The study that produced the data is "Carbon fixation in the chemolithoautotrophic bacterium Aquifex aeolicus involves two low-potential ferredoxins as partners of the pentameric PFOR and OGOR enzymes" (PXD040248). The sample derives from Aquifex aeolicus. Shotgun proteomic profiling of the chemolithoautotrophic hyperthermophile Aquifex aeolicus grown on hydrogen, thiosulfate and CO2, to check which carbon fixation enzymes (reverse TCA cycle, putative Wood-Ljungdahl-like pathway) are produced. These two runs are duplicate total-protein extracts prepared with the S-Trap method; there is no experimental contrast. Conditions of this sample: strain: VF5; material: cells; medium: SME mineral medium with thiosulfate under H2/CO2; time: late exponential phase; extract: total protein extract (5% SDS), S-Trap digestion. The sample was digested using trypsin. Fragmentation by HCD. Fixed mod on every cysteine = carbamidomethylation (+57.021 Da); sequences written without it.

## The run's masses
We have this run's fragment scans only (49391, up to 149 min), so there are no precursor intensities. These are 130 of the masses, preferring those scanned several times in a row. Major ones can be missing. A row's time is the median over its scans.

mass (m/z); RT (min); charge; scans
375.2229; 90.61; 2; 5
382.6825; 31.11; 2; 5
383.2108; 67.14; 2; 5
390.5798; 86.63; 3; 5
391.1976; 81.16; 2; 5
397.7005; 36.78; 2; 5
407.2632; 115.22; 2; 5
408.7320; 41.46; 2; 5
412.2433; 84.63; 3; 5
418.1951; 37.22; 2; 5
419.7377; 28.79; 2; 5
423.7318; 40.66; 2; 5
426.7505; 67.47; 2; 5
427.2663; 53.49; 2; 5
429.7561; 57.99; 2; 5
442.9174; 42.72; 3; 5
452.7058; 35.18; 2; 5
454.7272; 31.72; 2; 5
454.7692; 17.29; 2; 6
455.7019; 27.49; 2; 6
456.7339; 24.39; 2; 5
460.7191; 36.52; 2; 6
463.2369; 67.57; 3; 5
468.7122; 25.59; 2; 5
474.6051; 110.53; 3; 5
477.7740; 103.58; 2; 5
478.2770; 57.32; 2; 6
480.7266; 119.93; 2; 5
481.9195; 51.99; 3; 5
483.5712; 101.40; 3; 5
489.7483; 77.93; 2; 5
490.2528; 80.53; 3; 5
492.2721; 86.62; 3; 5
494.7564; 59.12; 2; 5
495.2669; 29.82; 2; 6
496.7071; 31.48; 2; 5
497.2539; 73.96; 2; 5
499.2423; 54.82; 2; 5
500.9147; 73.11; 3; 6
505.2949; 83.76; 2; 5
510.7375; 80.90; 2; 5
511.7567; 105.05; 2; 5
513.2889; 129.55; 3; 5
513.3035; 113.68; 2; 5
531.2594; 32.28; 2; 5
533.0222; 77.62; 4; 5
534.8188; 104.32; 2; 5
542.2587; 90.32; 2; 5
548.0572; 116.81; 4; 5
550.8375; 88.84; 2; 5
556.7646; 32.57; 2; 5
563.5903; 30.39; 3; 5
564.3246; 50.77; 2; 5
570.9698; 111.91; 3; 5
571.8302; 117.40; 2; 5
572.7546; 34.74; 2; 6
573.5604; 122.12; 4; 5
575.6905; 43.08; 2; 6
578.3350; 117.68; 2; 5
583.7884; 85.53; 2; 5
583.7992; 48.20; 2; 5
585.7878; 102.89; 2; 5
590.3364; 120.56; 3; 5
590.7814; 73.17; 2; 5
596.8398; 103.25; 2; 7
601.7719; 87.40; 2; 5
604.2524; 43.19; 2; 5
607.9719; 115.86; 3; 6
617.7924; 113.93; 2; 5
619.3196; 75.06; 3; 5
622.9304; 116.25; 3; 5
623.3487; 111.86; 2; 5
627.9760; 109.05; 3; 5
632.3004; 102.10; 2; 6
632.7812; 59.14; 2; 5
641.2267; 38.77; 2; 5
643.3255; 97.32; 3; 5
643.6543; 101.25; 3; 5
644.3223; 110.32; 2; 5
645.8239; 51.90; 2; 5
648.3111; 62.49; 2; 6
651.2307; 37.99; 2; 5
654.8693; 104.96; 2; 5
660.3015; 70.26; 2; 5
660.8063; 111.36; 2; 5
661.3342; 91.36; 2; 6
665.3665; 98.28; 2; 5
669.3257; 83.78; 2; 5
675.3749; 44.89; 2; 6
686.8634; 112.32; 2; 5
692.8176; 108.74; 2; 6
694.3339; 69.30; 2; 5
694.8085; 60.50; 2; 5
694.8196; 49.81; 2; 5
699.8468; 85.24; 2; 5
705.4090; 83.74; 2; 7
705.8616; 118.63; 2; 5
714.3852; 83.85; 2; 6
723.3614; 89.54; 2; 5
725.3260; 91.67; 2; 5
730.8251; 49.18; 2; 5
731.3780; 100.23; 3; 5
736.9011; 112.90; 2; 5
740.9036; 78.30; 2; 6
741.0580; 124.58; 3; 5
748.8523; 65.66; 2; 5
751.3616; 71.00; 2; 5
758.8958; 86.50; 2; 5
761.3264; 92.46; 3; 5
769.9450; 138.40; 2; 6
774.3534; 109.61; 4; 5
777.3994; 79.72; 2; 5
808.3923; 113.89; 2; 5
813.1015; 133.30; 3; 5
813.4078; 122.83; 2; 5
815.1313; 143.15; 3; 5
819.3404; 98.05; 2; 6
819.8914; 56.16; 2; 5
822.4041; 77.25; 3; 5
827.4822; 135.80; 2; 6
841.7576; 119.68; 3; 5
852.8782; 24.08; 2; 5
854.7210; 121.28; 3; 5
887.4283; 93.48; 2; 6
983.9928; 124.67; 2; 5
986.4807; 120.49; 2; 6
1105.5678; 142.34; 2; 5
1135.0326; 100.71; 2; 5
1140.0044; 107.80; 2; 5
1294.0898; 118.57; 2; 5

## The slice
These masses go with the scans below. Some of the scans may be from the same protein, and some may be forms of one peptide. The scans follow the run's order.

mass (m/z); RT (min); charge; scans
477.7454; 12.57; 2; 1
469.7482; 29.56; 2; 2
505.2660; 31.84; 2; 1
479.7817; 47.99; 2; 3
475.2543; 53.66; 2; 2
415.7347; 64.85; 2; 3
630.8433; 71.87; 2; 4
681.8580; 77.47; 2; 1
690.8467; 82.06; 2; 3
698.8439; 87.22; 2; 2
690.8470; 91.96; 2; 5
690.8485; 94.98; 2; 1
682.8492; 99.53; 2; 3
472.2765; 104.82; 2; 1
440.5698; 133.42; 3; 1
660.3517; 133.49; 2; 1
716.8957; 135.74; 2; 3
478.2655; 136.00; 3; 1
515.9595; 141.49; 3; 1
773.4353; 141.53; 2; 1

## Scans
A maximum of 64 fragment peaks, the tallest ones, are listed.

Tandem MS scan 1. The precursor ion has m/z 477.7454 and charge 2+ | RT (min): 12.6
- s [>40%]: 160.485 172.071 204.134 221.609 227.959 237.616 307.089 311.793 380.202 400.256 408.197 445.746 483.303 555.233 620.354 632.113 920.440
Peptide: GNVHM[Oxidation]PVGK
Assignment confidence: high
Protein: Large ribosomal subunit protein uL1 (rplA, O67759)
Peak labels: b2 at 172.071; y2 at 204.134; a4 at 380.202; y4 at 400.256; b4 at 408.197; prec-CH4SO^2 at 445.746; b5 at 555.233; y6-CH4SO at 620.354

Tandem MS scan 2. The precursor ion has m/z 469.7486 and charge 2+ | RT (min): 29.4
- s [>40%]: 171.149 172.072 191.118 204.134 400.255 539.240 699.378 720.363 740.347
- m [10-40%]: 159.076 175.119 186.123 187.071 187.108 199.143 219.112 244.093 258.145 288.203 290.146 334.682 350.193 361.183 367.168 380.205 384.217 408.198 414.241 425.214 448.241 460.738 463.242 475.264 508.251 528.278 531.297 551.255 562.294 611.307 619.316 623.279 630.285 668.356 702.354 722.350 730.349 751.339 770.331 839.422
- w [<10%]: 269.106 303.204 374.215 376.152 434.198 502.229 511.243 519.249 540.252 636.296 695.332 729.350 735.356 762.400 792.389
Compared with scan 1, the neutral mass is about 15.99 Da lighter. The peaks in common include scan 1's b2, b4, y2 and y4. Moved by the same mass: that scan's b5 to 539.240.
Peptide: GNVHMPVGK
Assignment confidence: high
Protein: Large ribosomal subunit protein uL1 (rplA, O67759)
Peak labels: b2 at 172.072; y2-H2O at 186.123; y2-NH3 at 187.108; y2 at 204.134; y3 at 303.204; y6^2 at 334.682; a4 at 380.205; y7^2 at 384.217; y4 at 400.255; b4 at 408.198; prec-H2O^2 at 460.738; a5 at 511.243; y5 at 531.297; b5 at 539.240; b6 at 636.296; y6 at 668.356; b7 at 735.356; b8 at 792.389

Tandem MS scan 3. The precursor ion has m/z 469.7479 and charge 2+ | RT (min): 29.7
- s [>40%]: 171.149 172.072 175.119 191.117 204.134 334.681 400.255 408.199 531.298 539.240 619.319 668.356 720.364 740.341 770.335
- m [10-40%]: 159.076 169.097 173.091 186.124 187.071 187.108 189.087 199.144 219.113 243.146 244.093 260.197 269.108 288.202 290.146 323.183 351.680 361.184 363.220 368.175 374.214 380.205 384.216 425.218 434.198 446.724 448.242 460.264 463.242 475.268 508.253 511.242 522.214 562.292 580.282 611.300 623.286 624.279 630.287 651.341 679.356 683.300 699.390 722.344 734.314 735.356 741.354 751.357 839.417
Same precursor as scan 2 and at about the same time. The peaks in common include that scan's b5, b7, y2, y4, y5, y6, y6^2 and y7^2.
Peptide: GNVHMPVGK
Assignment confidence: high
Protein: Large ribosomal subunit protein uL1 (rplA, O67759)
Peak labels: b2 at 172.072; y2-H2O at 186.124; y2-NH3 at 187.108; y2 at 204.134; a3 at 243.146; y6^2 at 334.681; int(VHM) at 368.175; a4 at 380.205; y7^2 at 384.216; y4 at 400.255; b4 at 408.199; a5 at 511.242; b5-NH3 at 522.214; y5 at 531.298; b5 at 539.240; y6 at 668.356; b7 at 735.356

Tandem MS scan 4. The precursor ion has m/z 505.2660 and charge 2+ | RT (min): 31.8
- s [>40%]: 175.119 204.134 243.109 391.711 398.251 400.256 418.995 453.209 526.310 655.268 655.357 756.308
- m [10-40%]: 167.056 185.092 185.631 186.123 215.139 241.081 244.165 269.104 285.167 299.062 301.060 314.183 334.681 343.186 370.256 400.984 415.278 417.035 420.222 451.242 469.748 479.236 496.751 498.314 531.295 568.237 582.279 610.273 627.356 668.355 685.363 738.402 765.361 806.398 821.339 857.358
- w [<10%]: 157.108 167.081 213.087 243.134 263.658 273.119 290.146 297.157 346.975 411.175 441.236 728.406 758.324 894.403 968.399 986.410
Compared with scan 2, the neutral mass is about 71.03 Da heavier. Shared peaks include scan 2's y2, y4, y5, y6 and y6^2. Moved by the same mass: scan 2's b2 to 243.109 (b3 here), b4 to 479.236 (b5 here), b5 to 610.273 (b6 here), b7 to 806.398 (b8 here).
Peptide: AGNVHMPVGK
Assignment confidence: high
Protein: Large ribosomal subunit protein uL1 (rplA, O67759)
Peak labels: y2-H2O at 186.123; y2 at 204.134; b3 at 243.109; y6^2 at 334.681; y4 at 400.256; y8^2 at 441.236; a5 at 451.242; y9^2 at 469.748; b5 at 479.236; prec-NH3^2 at 496.751; y5 at 531.295; a6 at 582.279; b6 at 610.273; y6 at 668.355; b8 at 806.398

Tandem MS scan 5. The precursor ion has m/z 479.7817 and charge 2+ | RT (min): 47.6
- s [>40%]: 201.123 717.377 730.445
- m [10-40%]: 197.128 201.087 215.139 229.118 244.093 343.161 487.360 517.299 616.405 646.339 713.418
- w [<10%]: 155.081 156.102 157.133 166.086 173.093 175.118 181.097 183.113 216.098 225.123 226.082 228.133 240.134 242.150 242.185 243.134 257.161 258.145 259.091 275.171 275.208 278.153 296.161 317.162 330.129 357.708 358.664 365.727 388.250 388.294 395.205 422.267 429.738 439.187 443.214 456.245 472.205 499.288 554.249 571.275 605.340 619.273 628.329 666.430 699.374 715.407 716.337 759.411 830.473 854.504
Peptide: DINEVLKK
Assignment confidence: high
Protein: Large ribosomal subunit protein uL1 (rplA, O67759)
Peak labels: a2 at 201.123; int(NE-CO) at 216.098; int(NE-H2O) at 226.082; int(IN) at 228.133; b2 at 229.118; int(LK) at 242.185; int(NE) at 244.093; y2 at 275.208; b3 at 343.161; y6^2 at 365.727; y3 at 388.294; y7^2 at 422.267; int(INEV) at 456.245; b4 at 472.205; y4 at 487.360; b5-NH3 at 554.249; b5 at 571.275; y5 at 616.405; y6-NH3 at 713.418; y6 at 730.445

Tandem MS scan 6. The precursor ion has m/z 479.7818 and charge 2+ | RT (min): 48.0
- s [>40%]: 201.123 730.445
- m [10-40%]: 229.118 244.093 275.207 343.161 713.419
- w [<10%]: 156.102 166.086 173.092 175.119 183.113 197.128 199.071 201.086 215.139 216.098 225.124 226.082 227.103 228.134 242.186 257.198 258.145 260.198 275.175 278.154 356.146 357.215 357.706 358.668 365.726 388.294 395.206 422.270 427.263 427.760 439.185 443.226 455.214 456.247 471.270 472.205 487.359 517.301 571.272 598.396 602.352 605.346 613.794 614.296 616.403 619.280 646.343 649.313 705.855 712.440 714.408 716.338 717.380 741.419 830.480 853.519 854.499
Same precursor as scan 5 and at about the same time. Shared peaks include that scan's b5, y2, y3, y4, y5, y6, y6^2 and y7^2.
Peptide: DINEVLKK
Assignment confidence: high
Protein: Large ribosomal subunit protein uL1 (rplA, O67759)
Peak labels: a2 at 201.123; int(NE-CO) at 216.098; int(NE-H2O) at 226.082; int(IN) at 228.134; b2 at 229.118; int(LK) at 242.186; int(NE) at 244.093; y2-H2O at 257.198; y2 at 275.207; b3 at 343.161; y6-NH3^2 at 357.215; y6^2 at 365.726; y3 at 388.294; y7^2 at 422.270; int(INEV) at 456.247; prec-NH3^2 at 471.270; b4 at 472.205; y4 at 487.359; b5 at 571.272; y5-H2O at 598.396; y5 at 616.403; y6-H2O at 712.440; y6-NH3 at 713.419; y6 at 730.445

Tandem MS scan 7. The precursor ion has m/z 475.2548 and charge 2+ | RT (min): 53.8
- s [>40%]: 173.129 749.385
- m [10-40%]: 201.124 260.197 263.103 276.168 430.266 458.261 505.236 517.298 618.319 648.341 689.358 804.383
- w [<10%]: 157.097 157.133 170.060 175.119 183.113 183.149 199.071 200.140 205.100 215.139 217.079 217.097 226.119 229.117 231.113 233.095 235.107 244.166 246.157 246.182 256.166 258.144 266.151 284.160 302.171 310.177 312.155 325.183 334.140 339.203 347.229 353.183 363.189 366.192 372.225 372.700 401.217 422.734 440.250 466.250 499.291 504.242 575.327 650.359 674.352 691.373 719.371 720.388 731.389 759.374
Peptide: SLTMSPSVK
Assignment confidence: high
Protein: Large ribosomal subunit protein uL1 (rplA, O67759)
Peak labels: a2 at 173.129; b2-H2O at 183.113; b2 at 201.124; int(TM-CO) at 205.100; int(LT) at 215.139; int(TM) at 233.095; y2 at 246.182; b3-H2O at 284.160; b3 at 302.171; y7-H2O^2 at 366.192; y8-H2O^2 at 422.734; y4 at 430.266; prec-H2O^2 at 466.250; y5-H2O at 499.291; y5 at 517.298; y6 at 648.341; y7 at 749.385

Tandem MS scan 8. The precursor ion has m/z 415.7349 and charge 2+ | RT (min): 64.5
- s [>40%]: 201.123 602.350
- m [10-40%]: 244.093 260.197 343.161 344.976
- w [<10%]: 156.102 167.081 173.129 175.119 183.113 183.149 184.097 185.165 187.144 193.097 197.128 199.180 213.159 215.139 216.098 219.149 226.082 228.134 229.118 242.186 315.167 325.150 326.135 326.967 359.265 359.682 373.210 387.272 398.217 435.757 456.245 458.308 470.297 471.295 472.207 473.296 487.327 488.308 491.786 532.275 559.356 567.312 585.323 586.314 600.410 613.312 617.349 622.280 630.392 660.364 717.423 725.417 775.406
Relative to scan 5, the neutral mass is about 128.09 Da lighter. Recurring here: that scan's b2, b3 and b4. Moved by the same mass: scan 5's y3 to 260.197 (y2 here), y4 to 359.265 (y3 here), y5 to 488.308 (y4 here), y6 to 602.350 (y5 here).
Peptide: DINEVLK
Assignment confidence: fairly high
Protein: Large ribosomal subunit protein uL1 (rplA, O67759)
Peak labels: int(VL-CO) at 185.165; a2 at 201.123; int(VL) at 213.159; int(NE-CO) at 216.098; int(NE-H2O) at 226.082; int(IN) at 228.134; b2 at 229.118; y2-H2O at 242.186; int(NE) at 244.093; y2 at 260.197; a3 at 315.167; b3-H2O at 325.150; b3-NH3 at 326.135; b3 at 343.161; y3 at 359.265; int(INEV) at 456.245; y4-H2O at 470.297; b4 at 472.207; y4 at 488.308; y5-NH3 at 585.323; y5 at 602.350

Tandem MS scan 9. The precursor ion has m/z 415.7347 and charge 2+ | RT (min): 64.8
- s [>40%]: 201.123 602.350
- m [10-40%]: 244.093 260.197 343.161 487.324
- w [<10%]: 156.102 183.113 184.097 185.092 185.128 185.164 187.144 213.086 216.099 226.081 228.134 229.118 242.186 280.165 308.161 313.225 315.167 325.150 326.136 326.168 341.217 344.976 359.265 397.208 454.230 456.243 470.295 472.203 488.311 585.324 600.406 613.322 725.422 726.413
Same precursor as scan 8 and at about the same time. Shared peaks include scan 8's b2, b3, b4, y2, y3, y4 and y5.
Peptide: DINEVLK
Assignment confidence: fairly high
Protein: Large ribosomal subunit protein uL1 (rplA, O67759)
Peak labels: a2 at 201.123; int(NE-CO) at 216.099; int(NE-H2O) at 226.081; int(IN) at 228.134; b2 at 229.118; y2-H2O at 242.186; int(NE) at 244.093; y2 at 260.197; a3 at 315.167; b3-H2O at 325.150; b3-NH3 at 326.136; b3 at 343.161; y3 at 359.265; int(INEV) at 456.243; y4-H2O at 470.295; b4 at 472.203; y4 at 488.311; y5-NH3 at 585.324; y5 at 602.350

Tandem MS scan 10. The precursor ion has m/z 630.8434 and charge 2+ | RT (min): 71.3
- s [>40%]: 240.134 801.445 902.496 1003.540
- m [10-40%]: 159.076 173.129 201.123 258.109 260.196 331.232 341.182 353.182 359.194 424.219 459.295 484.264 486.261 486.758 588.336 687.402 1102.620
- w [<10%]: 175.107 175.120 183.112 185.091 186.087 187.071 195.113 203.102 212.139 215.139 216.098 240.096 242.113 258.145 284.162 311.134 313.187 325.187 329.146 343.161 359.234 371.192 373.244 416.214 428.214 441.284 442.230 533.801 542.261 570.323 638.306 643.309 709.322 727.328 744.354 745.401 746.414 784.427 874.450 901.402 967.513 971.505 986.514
Peptide: GTVTTNVEQAIK
Assignment confidence: high
Protein: Large ribosomal subunit protein uL1 (rplA, O67759)
Peak labels: b2 at 159.076; int(TV-CO) at 173.129; int(TT-CO) at 175.107; int(TV-H2O) at 183.112; int(TT-H2O) at 185.091; int(TV) at 201.123; int(TT) at 203.102; int(TN) at 216.098; int(EQ-H2O) at 240.096; b3-H2O at 240.134; int(EQ) at 258.109; b3 at 258.145; y2 at 260.196; int(EQA-H2O) at 311.134; int(QAI) at 313.187; int(EQA) at 329.146; y3 at 331.232; b4-H2O at 341.182; int(NVE) at 343.161; b4 at 359.194; int(VTTN) at 416.214; int(VEQA) at 428.214; y4-H2O at 441.284; b5-H2O at 442.230; y4 at 459.295; y5-H2O at 570.323; y5 at 588.336; y6 at 687.402; y7-NH3 at 784.427; y7 at 801.445; y8 at 902.496; y9-NH3 at 986.514; y9 at 1003.540; y10 at 1102.620

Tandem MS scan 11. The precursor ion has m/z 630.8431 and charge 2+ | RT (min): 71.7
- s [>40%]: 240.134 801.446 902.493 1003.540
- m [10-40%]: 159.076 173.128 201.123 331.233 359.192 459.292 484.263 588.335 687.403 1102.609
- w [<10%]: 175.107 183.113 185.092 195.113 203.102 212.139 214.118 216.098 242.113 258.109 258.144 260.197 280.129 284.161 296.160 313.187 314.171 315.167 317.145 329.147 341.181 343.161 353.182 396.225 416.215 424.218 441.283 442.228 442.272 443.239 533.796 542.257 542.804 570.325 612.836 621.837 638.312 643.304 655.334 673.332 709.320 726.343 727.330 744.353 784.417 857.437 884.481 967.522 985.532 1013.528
The same precursor as scan 10 and at about the same time. Shared peaks include scan 10's y3, y4, y5, y6, y7, y8, y9 and y10.
Peptide: GTVTTNVEQAIK
Assignment confidence: high
Protein: Large ribosomal subunit protein uL1 (rplA, O67759)
Peak labels: b2 at 159.076; int(TV-CO) at 173.128; int(TT-CO) at 175.107; int(TV-H2O) at 183.113; int(TT-H2O) at 185.092; int(TV) at 201.123; int(TT) at 203.102; int(NV) at 214.118; int(TN) at 216.098; b3-H2O at 240.134; int(EQ) at 258.109; b3 at 258.144; y2 at 260.197; int(QAI) at 313.187; int(TNV) at 315.167; int(TTN) at 317.145; int(EQA) at 329.147; y3 at 331.233; b4-H2O at 341.181; int(NVE) at 343.161; b4 at 359.192; int(VTTN) at 416.215; y4-H2O at 441.283; b5-H2O at 442.228; y8-NH3^2 at 443.239; y4 at 459.292; y10-H2O^2 at 542.804; y5-H2O at 570.325; y5 at 588.335; prec-H2O^2 at 621.837; b7-H2O at 655.334; y6 at 687.403; y7-NH3 at 784.417; y7 at 801.446; y8-H2O at 884.481; y8 at 902.493; y9-H2O at 985.532; y9 at 1003.540; y10 at 1102.609

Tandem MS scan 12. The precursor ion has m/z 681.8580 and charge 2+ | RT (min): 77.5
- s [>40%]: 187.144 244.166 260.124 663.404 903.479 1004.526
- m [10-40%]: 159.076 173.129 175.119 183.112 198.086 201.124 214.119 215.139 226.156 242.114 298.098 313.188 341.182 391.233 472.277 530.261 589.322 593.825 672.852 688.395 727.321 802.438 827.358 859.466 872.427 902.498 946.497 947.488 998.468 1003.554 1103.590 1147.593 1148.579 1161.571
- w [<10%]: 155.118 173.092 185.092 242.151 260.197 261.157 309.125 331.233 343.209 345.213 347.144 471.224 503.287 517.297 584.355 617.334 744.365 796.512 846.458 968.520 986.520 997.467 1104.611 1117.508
Relative to scan 10, this peptide measures about 102.03 Da heavier. Recurring here: that scan's y2 and y3. Moved by the same mass: that scan's y7 to 903.479 (y8 here), y8 to 1004.526 (y9 here).
Peptide: TGTVTTNVEQ[Deamidated]AIK
Assignment confidence: fairly high
Protein: Large ribosomal subunit protein uL1 (rplA, O67759)
Peak labels: b2 at 159.076; b3-H2O at 242.114; b3 at 260.124; y2 at 260.197; y3 at 331.233; b4-H2O at 341.182; y5 at 589.322; y11-H2O^2 at 593.825; prec-H2O^2 at 672.852; y6 at 688.395; y7 at 802.438; y8 at 903.479; y9-H2O at 986.520; y9 at 1004.526; y10 at 1103.590

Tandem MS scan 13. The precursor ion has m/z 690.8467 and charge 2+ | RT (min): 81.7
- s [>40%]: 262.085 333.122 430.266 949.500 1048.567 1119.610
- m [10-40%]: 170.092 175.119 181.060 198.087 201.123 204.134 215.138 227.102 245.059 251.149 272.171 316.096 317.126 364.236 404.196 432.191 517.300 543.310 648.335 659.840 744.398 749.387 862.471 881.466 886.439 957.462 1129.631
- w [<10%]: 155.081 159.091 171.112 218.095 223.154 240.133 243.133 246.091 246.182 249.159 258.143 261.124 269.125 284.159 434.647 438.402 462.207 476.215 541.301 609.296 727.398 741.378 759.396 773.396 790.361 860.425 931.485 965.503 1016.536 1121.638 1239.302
Compared with scan 7, the neutral mass is about 431.18 Da heavier. Shared peaks include that scan's y2, y4, y5, y6 and y7.
Peptide: NM[Oxidation]AVSLTMSPSVK
Assignment confidence: high
Protein: Large ribosomal subunit protein uL1 (rplA, O67759)
Peak labels: int(AV) at 171.112; b2-CH4SO at 198.087; int(SL) at 201.123; int(LT) at 215.138; int(AVS-H2O) at 240.133; b2-NH3 at 245.059; y2 at 246.182; int(AVS) at 258.143; b2 at 262.085; b3-CH4SO at 269.125; int(PSV) at 284.159; b3-NH3 at 316.096; b3 at 333.122; a4 at 404.196; y4 at 430.266; b4 at 432.191; y5 at 517.300; y6 at 648.335; y7 at 749.387; y8 at 862.471; y9-H2O at 931.485; y9 at 949.500; y10 at 1048.567; y11 at 1119.610

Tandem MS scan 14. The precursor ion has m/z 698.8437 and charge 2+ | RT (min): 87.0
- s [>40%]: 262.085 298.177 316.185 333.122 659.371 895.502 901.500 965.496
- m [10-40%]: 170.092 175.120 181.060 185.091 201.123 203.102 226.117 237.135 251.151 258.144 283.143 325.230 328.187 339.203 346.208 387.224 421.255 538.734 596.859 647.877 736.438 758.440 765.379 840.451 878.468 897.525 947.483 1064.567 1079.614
Compared with scan 13, this peptide measures about 15.99 Da heavier. The peaks in common include that scan's b2 and b3. Moved by the same mass: that scan's y7 to 765.379, y8 to 878.468, y9 to 965.496, y10 to 1064.567.
Peptide: NM[Oxidation]AVSLTM[Oxidation]SPSVK
Assignment confidence: fairly high
Protein: Large ribosomal subunit protein uL1 (rplA, O67759)
Peak labels: int(AVS) at 258.144; b2 at 262.085; y3-NH3 at 316.185; b3 at 333.122; y7 at 765.379; y8 at 878.468; y9-CH4SO at 901.500; y9-H2O at 947.483; y9 at 965.496; y10 at 1064.567
Probably co-isolated: TTLALHVIAEAQK [z=2] - b2 at 203.102; y3 at 346.208; b4 at 387.224; y6 at 659.371; b7 at 736.438; y7 at 758.440; y8 at 895.502; y10 at 1079.614

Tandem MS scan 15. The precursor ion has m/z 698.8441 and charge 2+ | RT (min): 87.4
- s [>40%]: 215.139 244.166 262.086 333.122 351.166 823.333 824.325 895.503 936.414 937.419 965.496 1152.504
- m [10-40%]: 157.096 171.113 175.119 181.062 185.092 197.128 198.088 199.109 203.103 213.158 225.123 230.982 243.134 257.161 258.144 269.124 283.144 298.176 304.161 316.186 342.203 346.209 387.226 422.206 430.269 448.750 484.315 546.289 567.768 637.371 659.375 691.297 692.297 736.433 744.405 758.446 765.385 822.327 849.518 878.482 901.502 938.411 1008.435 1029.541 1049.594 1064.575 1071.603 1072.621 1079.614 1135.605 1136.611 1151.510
The same precursor as scan 14 and at about the same time. Shared peaks include that scan's b2, b3, y7, y8, y9 and y10.
Peptide: NM[Oxidation]AVSLTM[Oxidation]SPSVK
Assignment confidence: high
Protein: Large ribosomal subunit protein uL1 (rplA, O67759)
Peak labels: b2-CH4SO at 198.088; b2 at 262.086; b3-CH4SO at 269.124; y3-NH3 at 316.186; b3 at 333.122; y4 at 430.269; y7 at 765.385; y8 at 878.482; y9-CH4SO at 901.502; y9 at 965.496; y10 at 1064.575; y11-CH4SO at 1071.603; y11 at 1135.605; y11 isotope at 1136.611; b11 at 1151.510
Probably co-isolated: TTLALHVIAEAQK [z=2] - b2 at 203.103; y3 at 346.209; b4 at 387.226; y5 at 546.289; b6 at 637.371; y6 at 659.375; b7 at 736.433; y7 at 758.446; b8 at 849.518; y8 at 895.503

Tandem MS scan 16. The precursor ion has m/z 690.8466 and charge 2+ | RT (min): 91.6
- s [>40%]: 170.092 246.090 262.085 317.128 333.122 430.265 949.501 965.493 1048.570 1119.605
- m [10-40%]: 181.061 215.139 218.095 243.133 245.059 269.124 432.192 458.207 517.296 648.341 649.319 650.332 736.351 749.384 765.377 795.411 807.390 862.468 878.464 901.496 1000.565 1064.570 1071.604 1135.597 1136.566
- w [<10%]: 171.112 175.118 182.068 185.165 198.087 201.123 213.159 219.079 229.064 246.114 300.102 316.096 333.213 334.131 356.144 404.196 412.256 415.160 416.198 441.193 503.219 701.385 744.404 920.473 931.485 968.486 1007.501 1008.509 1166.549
Same precursor as scan 13, but 10 min later. Recurring here: scan 13's y4, y5, y6, y7, y8, y9, y10 and y11.
Peptide: NM[Oxidation]AVSLTMSPSVK
Assignment confidence: high
Protein: Large ribosomal subunit protein uL1 (rplA, O67759)
Peak labels: int(AV) at 171.112; b2-CH4SO at 198.087; int(SL) at 201.123; int(LT) at 215.139; int(M[Oxidation]A) at 219.079; b2-NH3 at 245.059; b2 at 262.085; b3-CH4SO at 269.124; b3-NH3 at 316.096; b3 at 333.122; y3 at 333.213; a4 at 404.196; y4-H2O at 412.256; b4-NH3 at 415.160; y4 at 430.265; b4 at 432.192; y5 at 517.296; y6 at 648.341; y7 at 749.384; y8 at 862.468; y9-H2O at 931.485; y9 at 949.501; y10 at 1048.570; y11 at 1119.605

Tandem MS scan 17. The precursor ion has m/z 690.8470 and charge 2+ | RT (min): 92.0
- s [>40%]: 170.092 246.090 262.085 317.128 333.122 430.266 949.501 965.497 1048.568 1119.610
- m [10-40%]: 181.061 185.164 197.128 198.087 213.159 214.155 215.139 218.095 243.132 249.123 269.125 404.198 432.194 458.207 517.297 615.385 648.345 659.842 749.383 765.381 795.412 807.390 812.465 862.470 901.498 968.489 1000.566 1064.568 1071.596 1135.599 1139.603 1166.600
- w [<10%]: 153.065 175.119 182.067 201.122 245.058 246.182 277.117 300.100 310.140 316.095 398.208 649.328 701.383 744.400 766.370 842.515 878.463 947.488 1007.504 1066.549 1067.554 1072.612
Same precursor as scan 13, but 10 min later. The peaks in common include scan 13's y4, y5, y6, y7, y8, y9, y10 and y11.
Peptide: NM[Oxidation]AVSLTMSPSVK
Assignment confidence: high
Protein: Large ribosomal subunit protein uL1 (rplA, O67759)
Peak labels: b2-CH4SO at 198.087; b2-NH3 at 245.058; y2 at 246.182; b2 at 262.085; b3-CH4SO at 269.125; b3-NH3 at 316.095; b3 at 333.122; a4 at 404.198; y4 at 430.266; b4 at 432.194; y5 at 517.297; y6 at 648.345; y7 at 749.383; y8 at 862.470; y9 at 949.501; y10 at 1048.568; y11 at 1119.610

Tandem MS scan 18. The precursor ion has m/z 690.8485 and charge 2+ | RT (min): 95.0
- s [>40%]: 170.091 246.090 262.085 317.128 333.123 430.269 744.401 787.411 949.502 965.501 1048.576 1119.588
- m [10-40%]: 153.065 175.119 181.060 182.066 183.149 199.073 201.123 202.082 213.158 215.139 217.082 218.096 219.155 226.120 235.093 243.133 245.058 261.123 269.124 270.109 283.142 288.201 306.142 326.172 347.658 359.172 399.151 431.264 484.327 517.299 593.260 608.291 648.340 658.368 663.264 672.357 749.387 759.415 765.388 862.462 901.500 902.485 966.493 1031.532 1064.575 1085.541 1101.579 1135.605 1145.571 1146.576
The same precursor as scan 17, but 3 min later. Shared peaks include that scan's b3, y4, y5, y6, y7, y8, y9 and y10.
Peptide: NM[Oxidation]AVSLTMSPSVK
Assignment confidence: high
Protein: Large ribosomal subunit protein uL1 (rplA, O67759)
Peak labels: b2-NH3 at 245.058; b2 at 262.085; b3-CH4SO at 269.124; b3 at 333.123; y4 at 430.269; y5 at 517.299; y6 at 648.340; y7 at 749.387; y8 at 862.462; y9 at 949.502; y10-NH3 at 1031.532; y10 at 1048.576

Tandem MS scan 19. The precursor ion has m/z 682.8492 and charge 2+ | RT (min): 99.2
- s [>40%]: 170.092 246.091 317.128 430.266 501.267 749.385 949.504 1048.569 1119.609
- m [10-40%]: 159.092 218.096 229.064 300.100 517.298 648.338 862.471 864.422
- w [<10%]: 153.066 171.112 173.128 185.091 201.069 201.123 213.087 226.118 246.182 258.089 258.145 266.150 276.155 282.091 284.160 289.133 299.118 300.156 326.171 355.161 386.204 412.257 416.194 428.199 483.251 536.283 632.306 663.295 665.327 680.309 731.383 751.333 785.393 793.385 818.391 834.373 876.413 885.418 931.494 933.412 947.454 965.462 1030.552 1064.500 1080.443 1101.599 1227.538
Compared with scan 16, the neutral mass is about 15.99 Da lighter. The peaks in common include that scan's y4, y5, y6, y7, y8, y9, y10 and y11. Shifted by that mass: that scan's b2 to 246.091, b3 to 317.128, b4 to 416.194.
Peptide: NMAVSLTMSPSVK
Assignment confidence: high
Protein: Large ribosomal subunit protein uL1 (rplA, O67759)
Peak labels: int(SL-CO) at 173.128; int(SP) at 185.091; int(SL) at 201.123; a2 at 218.096; b2-NH3 at 229.064; b2 at 246.091; y2 at 246.182; int(AVS) at 258.145; int(PSV-H2O) at 266.150; int(PSV) at 284.160; a3 at 289.133; b3-H2O at 299.118; b3-NH3 at 300.100; b3 at 317.128; y4-H2O at 412.257; b4 at 416.194; y4 at 430.266; y5 at 517.298; y6 at 648.338; y7 at 749.385; y8 at 862.471; y9-H2O at 931.494; y9 at 949.504; y10-H2O at 1030.552; y10 at 1048.569; y11-H2O at 1101.599; y11 at 1119.609
Probably co-isolated: IGEVHEGAATMDWM[Oxidation]PQEK [z=3] - b2 at 171.112; y2 at 276.155; b3 at 300.156; y4 at 501.267; b5 at 536.283; b6 at 665.327; b8 at 793.385; b9 at 864.422; b10 at 965.462; y8 at 1080.443

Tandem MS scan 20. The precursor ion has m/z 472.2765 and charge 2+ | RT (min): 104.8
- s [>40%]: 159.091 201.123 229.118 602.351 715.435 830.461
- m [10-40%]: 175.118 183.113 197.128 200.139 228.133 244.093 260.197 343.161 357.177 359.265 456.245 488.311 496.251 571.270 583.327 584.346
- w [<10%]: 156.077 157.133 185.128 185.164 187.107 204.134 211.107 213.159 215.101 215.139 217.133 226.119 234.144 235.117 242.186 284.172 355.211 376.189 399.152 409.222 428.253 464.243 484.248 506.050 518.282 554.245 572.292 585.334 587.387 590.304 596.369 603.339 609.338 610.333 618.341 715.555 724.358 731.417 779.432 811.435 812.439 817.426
Compared with scan 8, this peptide measures about 113.08 Da heavier. The peaks in common include scan 8's y2, y3, y4 and y5. Shifted by that mass: that scan's b3 to 456.245 (b4 here).
Peptide: LDINEVLK
Assignment confidence: high
Protein: Large ribosomal subunit protein uL1 (rplA, O67759)
Peak labels: int(VL-CO) at 185.164; int(IN-CO) at 200.139; a2 at 201.123; b2-H2O at 211.107; int(VL) at 213.159; int(IN) at 228.133; b2 at 229.118; y2-H2O at 242.186; int(NE) at 244.093; y2 at 260.197; int(DIN) at 343.161; int(INE) at 357.177; y3 at 359.265; a4 at 428.253; b4 at 456.245; y4 at 488.311; y5-H2O at 584.346; y5 at 602.351; y6 at 715.435; b7-H2O at 779.432; y7 at 830.461

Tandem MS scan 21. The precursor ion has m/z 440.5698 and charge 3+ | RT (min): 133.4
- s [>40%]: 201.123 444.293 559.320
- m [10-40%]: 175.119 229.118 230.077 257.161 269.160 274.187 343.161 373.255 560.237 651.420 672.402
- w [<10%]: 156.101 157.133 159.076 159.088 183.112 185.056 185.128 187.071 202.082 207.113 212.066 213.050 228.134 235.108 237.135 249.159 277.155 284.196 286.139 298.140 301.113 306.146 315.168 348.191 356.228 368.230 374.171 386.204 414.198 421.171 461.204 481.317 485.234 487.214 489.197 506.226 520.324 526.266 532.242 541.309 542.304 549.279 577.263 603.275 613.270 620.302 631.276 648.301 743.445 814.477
Peptide: DNLYAAIDAVVR
Assignment confidence: high
Protein: Large ribosomal subunit protein uL1 (rplA, O67759)
Peak labels: int(AI-CO) at 157.133; int(DA-CO) at 159.076; y1 at 175.119; int(AI) at 185.128; int(DA) at 187.071; int(ID-CO) at 201.123; a2 at 202.082; int(YA-CO) at 207.113; b2-H2O at 212.066; b2-NH3 at 213.050; int(NL) at 228.134; int(ID) at 229.118; b2 at 230.077; int(YA) at 235.108; int(LY-CO) at 249.159; y2-NH3 at 257.161; y2 at 274.187; int(LY) at 277.155; int(DAV) at 286.139; int(YAA) at 306.146; a3 at 315.168; b3 at 343.161; int(LYA) at 348.191; y3-NH3 at 356.228; y3 at 373.255; y4 at 444.293; b4-NH3 at 489.197; b4 at 506.226; y5-H2O at 541.309; y5 at 559.320; b5-NH3 at 560.237; b5 at 577.263; a6 at 620.302; b6-NH3 at 631.276; b6 at 648.301; y6 at 672.402; y7 at 743.445; y8 at 814.477

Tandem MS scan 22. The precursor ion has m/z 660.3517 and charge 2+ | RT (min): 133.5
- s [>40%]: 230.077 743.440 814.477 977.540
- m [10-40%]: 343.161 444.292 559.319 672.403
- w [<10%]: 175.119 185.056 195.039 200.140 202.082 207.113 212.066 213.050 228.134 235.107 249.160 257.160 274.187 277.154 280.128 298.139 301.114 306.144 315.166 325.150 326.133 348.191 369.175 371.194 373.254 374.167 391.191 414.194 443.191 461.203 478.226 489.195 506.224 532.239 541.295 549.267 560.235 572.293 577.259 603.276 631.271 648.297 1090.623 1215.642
Same neutral mass as scan 21, in a different charge state and at about the same time. Recurring here: scan 21's y1, y2, y3, y4, y5, y6, y7 and y8.
Peptide: DNLYAAIDAVVR
Assignment confidence: high
Protein: Large ribosomal subunit protein uL1 (rplA, O67759)
Peak labels: y1 at 175.119; int(NL-CO) at 200.140; a2 at 202.082; int(YA-CO) at 207.113; b2-H2O at 212.066; b2-NH3 at 213.050; int(NL) at 228.134; b2 at 230.077; int(YA) at 235.107; int(LY-CO) at 249.160; y2-NH3 at 257.160; y2 at 274.187; int(LY) at 277.154; int(YAA) at 306.144; a3 at 315.166; b3-H2O at 325.150; b3-NH3 at 326.133; b3 at 343.161; int(LYA) at 348.191; int(AAID) at 371.194; y3 at 373.254; y4 at 444.292; a4 at 478.226; b4-NH3 at 489.195; b4 at 506.224; a5 at 549.267; y5 at 559.319; b5-NH3 at 560.235; b5 at 577.259; b6-NH3 at 631.271; b6 at 648.297; y6 at 672.403; y7 at 743.440; y8 at 814.477; y9 at 977.540; y10 at 1090.623

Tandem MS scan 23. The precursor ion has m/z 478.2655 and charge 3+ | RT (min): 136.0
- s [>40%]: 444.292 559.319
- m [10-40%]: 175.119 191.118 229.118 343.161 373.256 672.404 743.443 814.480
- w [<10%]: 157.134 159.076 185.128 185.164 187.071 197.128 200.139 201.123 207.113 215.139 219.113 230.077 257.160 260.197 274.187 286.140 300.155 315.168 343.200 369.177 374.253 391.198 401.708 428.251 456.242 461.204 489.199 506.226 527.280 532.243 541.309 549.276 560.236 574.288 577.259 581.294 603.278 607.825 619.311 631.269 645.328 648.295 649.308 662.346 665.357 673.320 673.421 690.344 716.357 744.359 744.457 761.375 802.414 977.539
Compared with scan 22, this peptide measures about 113.09 Da heavier. Recurring here: that scan's y2, y3, y4, y5, y6, y7, y8 and y9. Moved by the same mass: that scan's b2 to 343.161 (b3 here), b3 to 456.242 (b4 here), b4 to 619.311 (b5 here), b5 to 690.344 (b6 here), b6 to 761.375 (b7 here).
Peptide: IDNLYAAIDAVVR
Assignment confidence: high
Protein: Large ribosomal subunit protein uL1 (rplA, O67759)
Peak labels: int(AI-CO) at 157.134; int(DA-CO) at 159.076; y1 at 175.119; int(AI) at 185.128; int(DA) at 187.071; a2 at 201.123; b2 at 229.118; int(DN) at 230.077; y2-NH3 at 257.160; y2 at 274.187; int(DAV) at 286.140; int(AID) at 300.155; a3 at 315.168; b3 at 343.161; y3 at 373.256; int(NLY) at 391.198; a4 at 428.251; y4 at 444.292; b4 at 456.242; int(DNLY) at 506.226; y5-H2O at 541.309; y5 at 559.319; b5 at 619.311; a6 at 662.346; y6 at 672.404; b6-NH3 at 673.320; b6 at 690.344; y7 at 743.443; b7-NH3 at 744.359; b7 at 761.375; y8 at 814.480; y9 at 977.539

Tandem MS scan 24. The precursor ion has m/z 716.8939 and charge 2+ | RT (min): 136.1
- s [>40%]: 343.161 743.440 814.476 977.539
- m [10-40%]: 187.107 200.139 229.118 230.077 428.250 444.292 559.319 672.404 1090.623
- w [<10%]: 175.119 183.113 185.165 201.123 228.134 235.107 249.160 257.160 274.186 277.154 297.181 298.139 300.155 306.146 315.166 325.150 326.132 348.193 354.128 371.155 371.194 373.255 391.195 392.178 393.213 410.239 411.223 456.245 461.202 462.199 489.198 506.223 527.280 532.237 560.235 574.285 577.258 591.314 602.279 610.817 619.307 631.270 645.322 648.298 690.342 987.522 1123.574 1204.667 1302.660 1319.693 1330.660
The same neutral mass as scan 23, in a different charge state and at about the same time. Shared peaks include that scan's y2, y3, y4, y5, y6, y7, y8 and y9.
Peptide: IDNLYAAIDAVVR
Assignment confidence: high
Protein: Large ribosomal subunit protein uL1 (rplA, O67759)
Peak labels: y1 at 175.119; int(NL-CO) at 200.139; a2 at 201.123; int(NL) at 228.134; b2 at 229.118; int(DN) at 230.077; int(YA) at 235.107; int(LY-CO) at 249.160; y2-NH3 at 257.160; y2 at 274.186; int(LY) at 277.154; int(AID) at 300.155; int(YAA) at 306.146; a3 at 315.166; b3-H2O at 325.150; b3-NH3 at 326.132; b3 at 343.161; int(LYA) at 348.193; int(AAID) at 371.194; y3 at 373.255; int(NLY) at 391.195; a4 at 428.250; y4 at 444.292; b4 at 456.245; int(DNLY) at 506.223; y5 at 559.319; a5 at 591.314; b5-NH3 at 602.279; b5 at 619.307; y6 at 672.404; b6 at 690.342; y7 at 743.440; y8 at 814.476; y9 at 977.539; y10 at 1090.623; y11 at 1204.667; y12-NH3 at 1302.660; y12 at 1319.693

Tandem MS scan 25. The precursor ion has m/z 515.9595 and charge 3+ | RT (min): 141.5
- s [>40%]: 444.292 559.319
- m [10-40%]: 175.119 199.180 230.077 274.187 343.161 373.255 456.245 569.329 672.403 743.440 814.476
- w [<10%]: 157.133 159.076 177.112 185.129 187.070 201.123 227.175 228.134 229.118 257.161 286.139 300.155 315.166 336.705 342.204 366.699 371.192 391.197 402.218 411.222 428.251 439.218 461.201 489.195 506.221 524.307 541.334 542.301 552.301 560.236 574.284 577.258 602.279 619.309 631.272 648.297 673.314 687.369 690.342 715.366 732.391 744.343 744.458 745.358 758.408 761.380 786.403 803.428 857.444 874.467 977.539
Relative to scan 23, this peptide measures about 113.08 Da heavier. The peaks in common include scan 23's y2, y3, y4, y5, y6, y7, y8 and y9. Shifted by that mass: scan 23's b2 to 342.204 (b3 here), b3 to 456.245 (b4 here), b4 to 569.329 (b5 here), b5 to 732.391 (b6 here), b6 to 803.428 (b7 here).
Peptide: LIDNLYAAIDAVVR
Assignment confidence: high
Protein: Large ribosomal subunit protein uL1 (rplA, O67759)
Peak labels: int(AI-CO) at 157.133; int(DA-CO) at 159.076; y1 at 175.119; int(AI) at 185.129; int(DA) at 187.070; a2 at 199.180; int(ID-CO) at 201.123; b2 at 227.175; int(NL) at 228.134; int(ID) at 229.118; int(DN) at 230.077; y2-NH3 at 257.161; y2 at 274.187; int(DAV) at 286.139; int(AID) at 300.155; y6^2 at 336.705; b3 at 342.204; int(IDN) at 343.161; int(AAID) at 371.192; y3 at 373.255; int(NLY) at 391.197; a4 at 428.251; b4-NH3 at 439.218; y4 at 444.292; b4 at 456.245; int(DNLY) at 506.221; a5 at 541.334; b5-NH3 at 552.301; y5 at 559.319; b5 at 569.329; y6 at 672.403; b6-NH3 at 715.366; b6 at 732.391; y7 at 743.440; b7-NH3 at 786.403; b7 at 803.428; y8 at 814.476; b8-NH3 at 857.444; b8 at 874.467; y9 at 977.539

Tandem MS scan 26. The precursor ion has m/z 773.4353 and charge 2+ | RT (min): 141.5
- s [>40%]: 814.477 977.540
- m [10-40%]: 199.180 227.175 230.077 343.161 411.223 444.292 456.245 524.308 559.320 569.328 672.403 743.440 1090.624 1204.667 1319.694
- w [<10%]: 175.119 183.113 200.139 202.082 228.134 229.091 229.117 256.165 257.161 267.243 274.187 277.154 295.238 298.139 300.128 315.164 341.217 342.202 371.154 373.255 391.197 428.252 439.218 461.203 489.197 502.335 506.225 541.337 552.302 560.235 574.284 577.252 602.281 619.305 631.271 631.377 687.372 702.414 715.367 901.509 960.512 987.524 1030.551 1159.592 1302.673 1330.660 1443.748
Same neutral mass as scan 25, in a different charge state and at about the same time. Shared peaks include that scan's y2, y3, y4, y5, y6, y7, y8 and y9.
Peptide: LIDNLYAAIDAVVR
Assignment confidence: high
Protein: Large ribosomal subunit protein uL1 (rplA, O67759)
Peak labels: y1 at 175.119; a2 at 199.180; int(NL-CO) at 200.139; int(DN-CO) at 202.082; b2 at 227.175; int(NL) at 228.134; int(ID) at 229.117; int(DN) at 230.077; y2-NH3 at 257.161; y2 at 274.187; int(LY) at 277.154; b3 at 342.202; int(IDN) at 343.161; y3 at 373.255; int(NLY) at 391.197; a4 at 428.252; b4-NH3 at 439.218; y4 at 444.292; b4 at 456.245; int(DNLY) at 506.225; a5 at 541.337; b5-NH3 at 552.302; y5 at 559.320; b5 at 569.328; y6 at 672.403; b6-NH3 at 715.367; y7 at 743.440; y8 at 814.477; y9-NH3 at 960.512; y9 at 977.540; y10 at 1090.624; y11 at 1204.667; y12-NH3 at 1302.673; y12 at 1319.694
Probably co-isolated: GVVIQGEVGGTYEEQAAETILR [z=3] - b3 at 256.165; y4 at 502.335; y5 at 631.377; y6 at 702.414; y8 at 901.509; y9 at 1030.551; y10 at 1159.592

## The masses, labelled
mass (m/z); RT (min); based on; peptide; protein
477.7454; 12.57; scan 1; GNVHM[Oxidation]PVGK; rplA
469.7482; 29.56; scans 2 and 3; GNVHMPVGK; rplA
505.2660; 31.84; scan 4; AGNVHMPVGK; rplA
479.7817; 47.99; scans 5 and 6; DINEVLKK; rplA
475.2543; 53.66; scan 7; SLTMSPSVK; rplA
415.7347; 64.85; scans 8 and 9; DINEVLK; rplA
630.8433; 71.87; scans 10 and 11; GTVTTNVEQAIK; rplA
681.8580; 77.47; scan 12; TGTVTTNVEQ[Deamidated]AIK; rplA
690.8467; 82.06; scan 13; NM[Oxidation]AVSLTMSPSVK; rplA
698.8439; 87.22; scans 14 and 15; NM[Oxidation]AVSLTM[Oxidation]SPSVK; rplA
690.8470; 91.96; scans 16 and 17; NM[Oxidation]AVSLTMSPSVK; rplA
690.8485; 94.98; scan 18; NM[Oxidation]AVSLTMSPSVK; rplA
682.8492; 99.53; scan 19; NMAVSLTMSPSVK; rplA
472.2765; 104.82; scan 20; LDINEVLK; rplA
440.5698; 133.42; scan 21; DNLYAAIDAVVR; rplA
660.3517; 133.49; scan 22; DNLYAAIDAVVR; rplA
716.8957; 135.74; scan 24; IDNLYAAIDAVVR; rplA
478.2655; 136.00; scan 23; IDNLYAAIDAVVR; rplA
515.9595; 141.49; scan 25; LIDNLYAAIDAVVR; rplA
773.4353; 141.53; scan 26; LIDNLYAAIDAVVR; rplA

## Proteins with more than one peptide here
- Scans 1, 2, 3, 4, 5, 6, 7, 8, 9, 10, 11, 12, 13, 14, 15, 16, 17, 18, 19, 20, 21, 22, 23, 24, 25 and 26: 12 peptides of Large ribosomal subunit protein uL1 (rplA, O67759). These scans cover residues 146-158, 172-181, 189-202 and 215-236 of its 242 residues.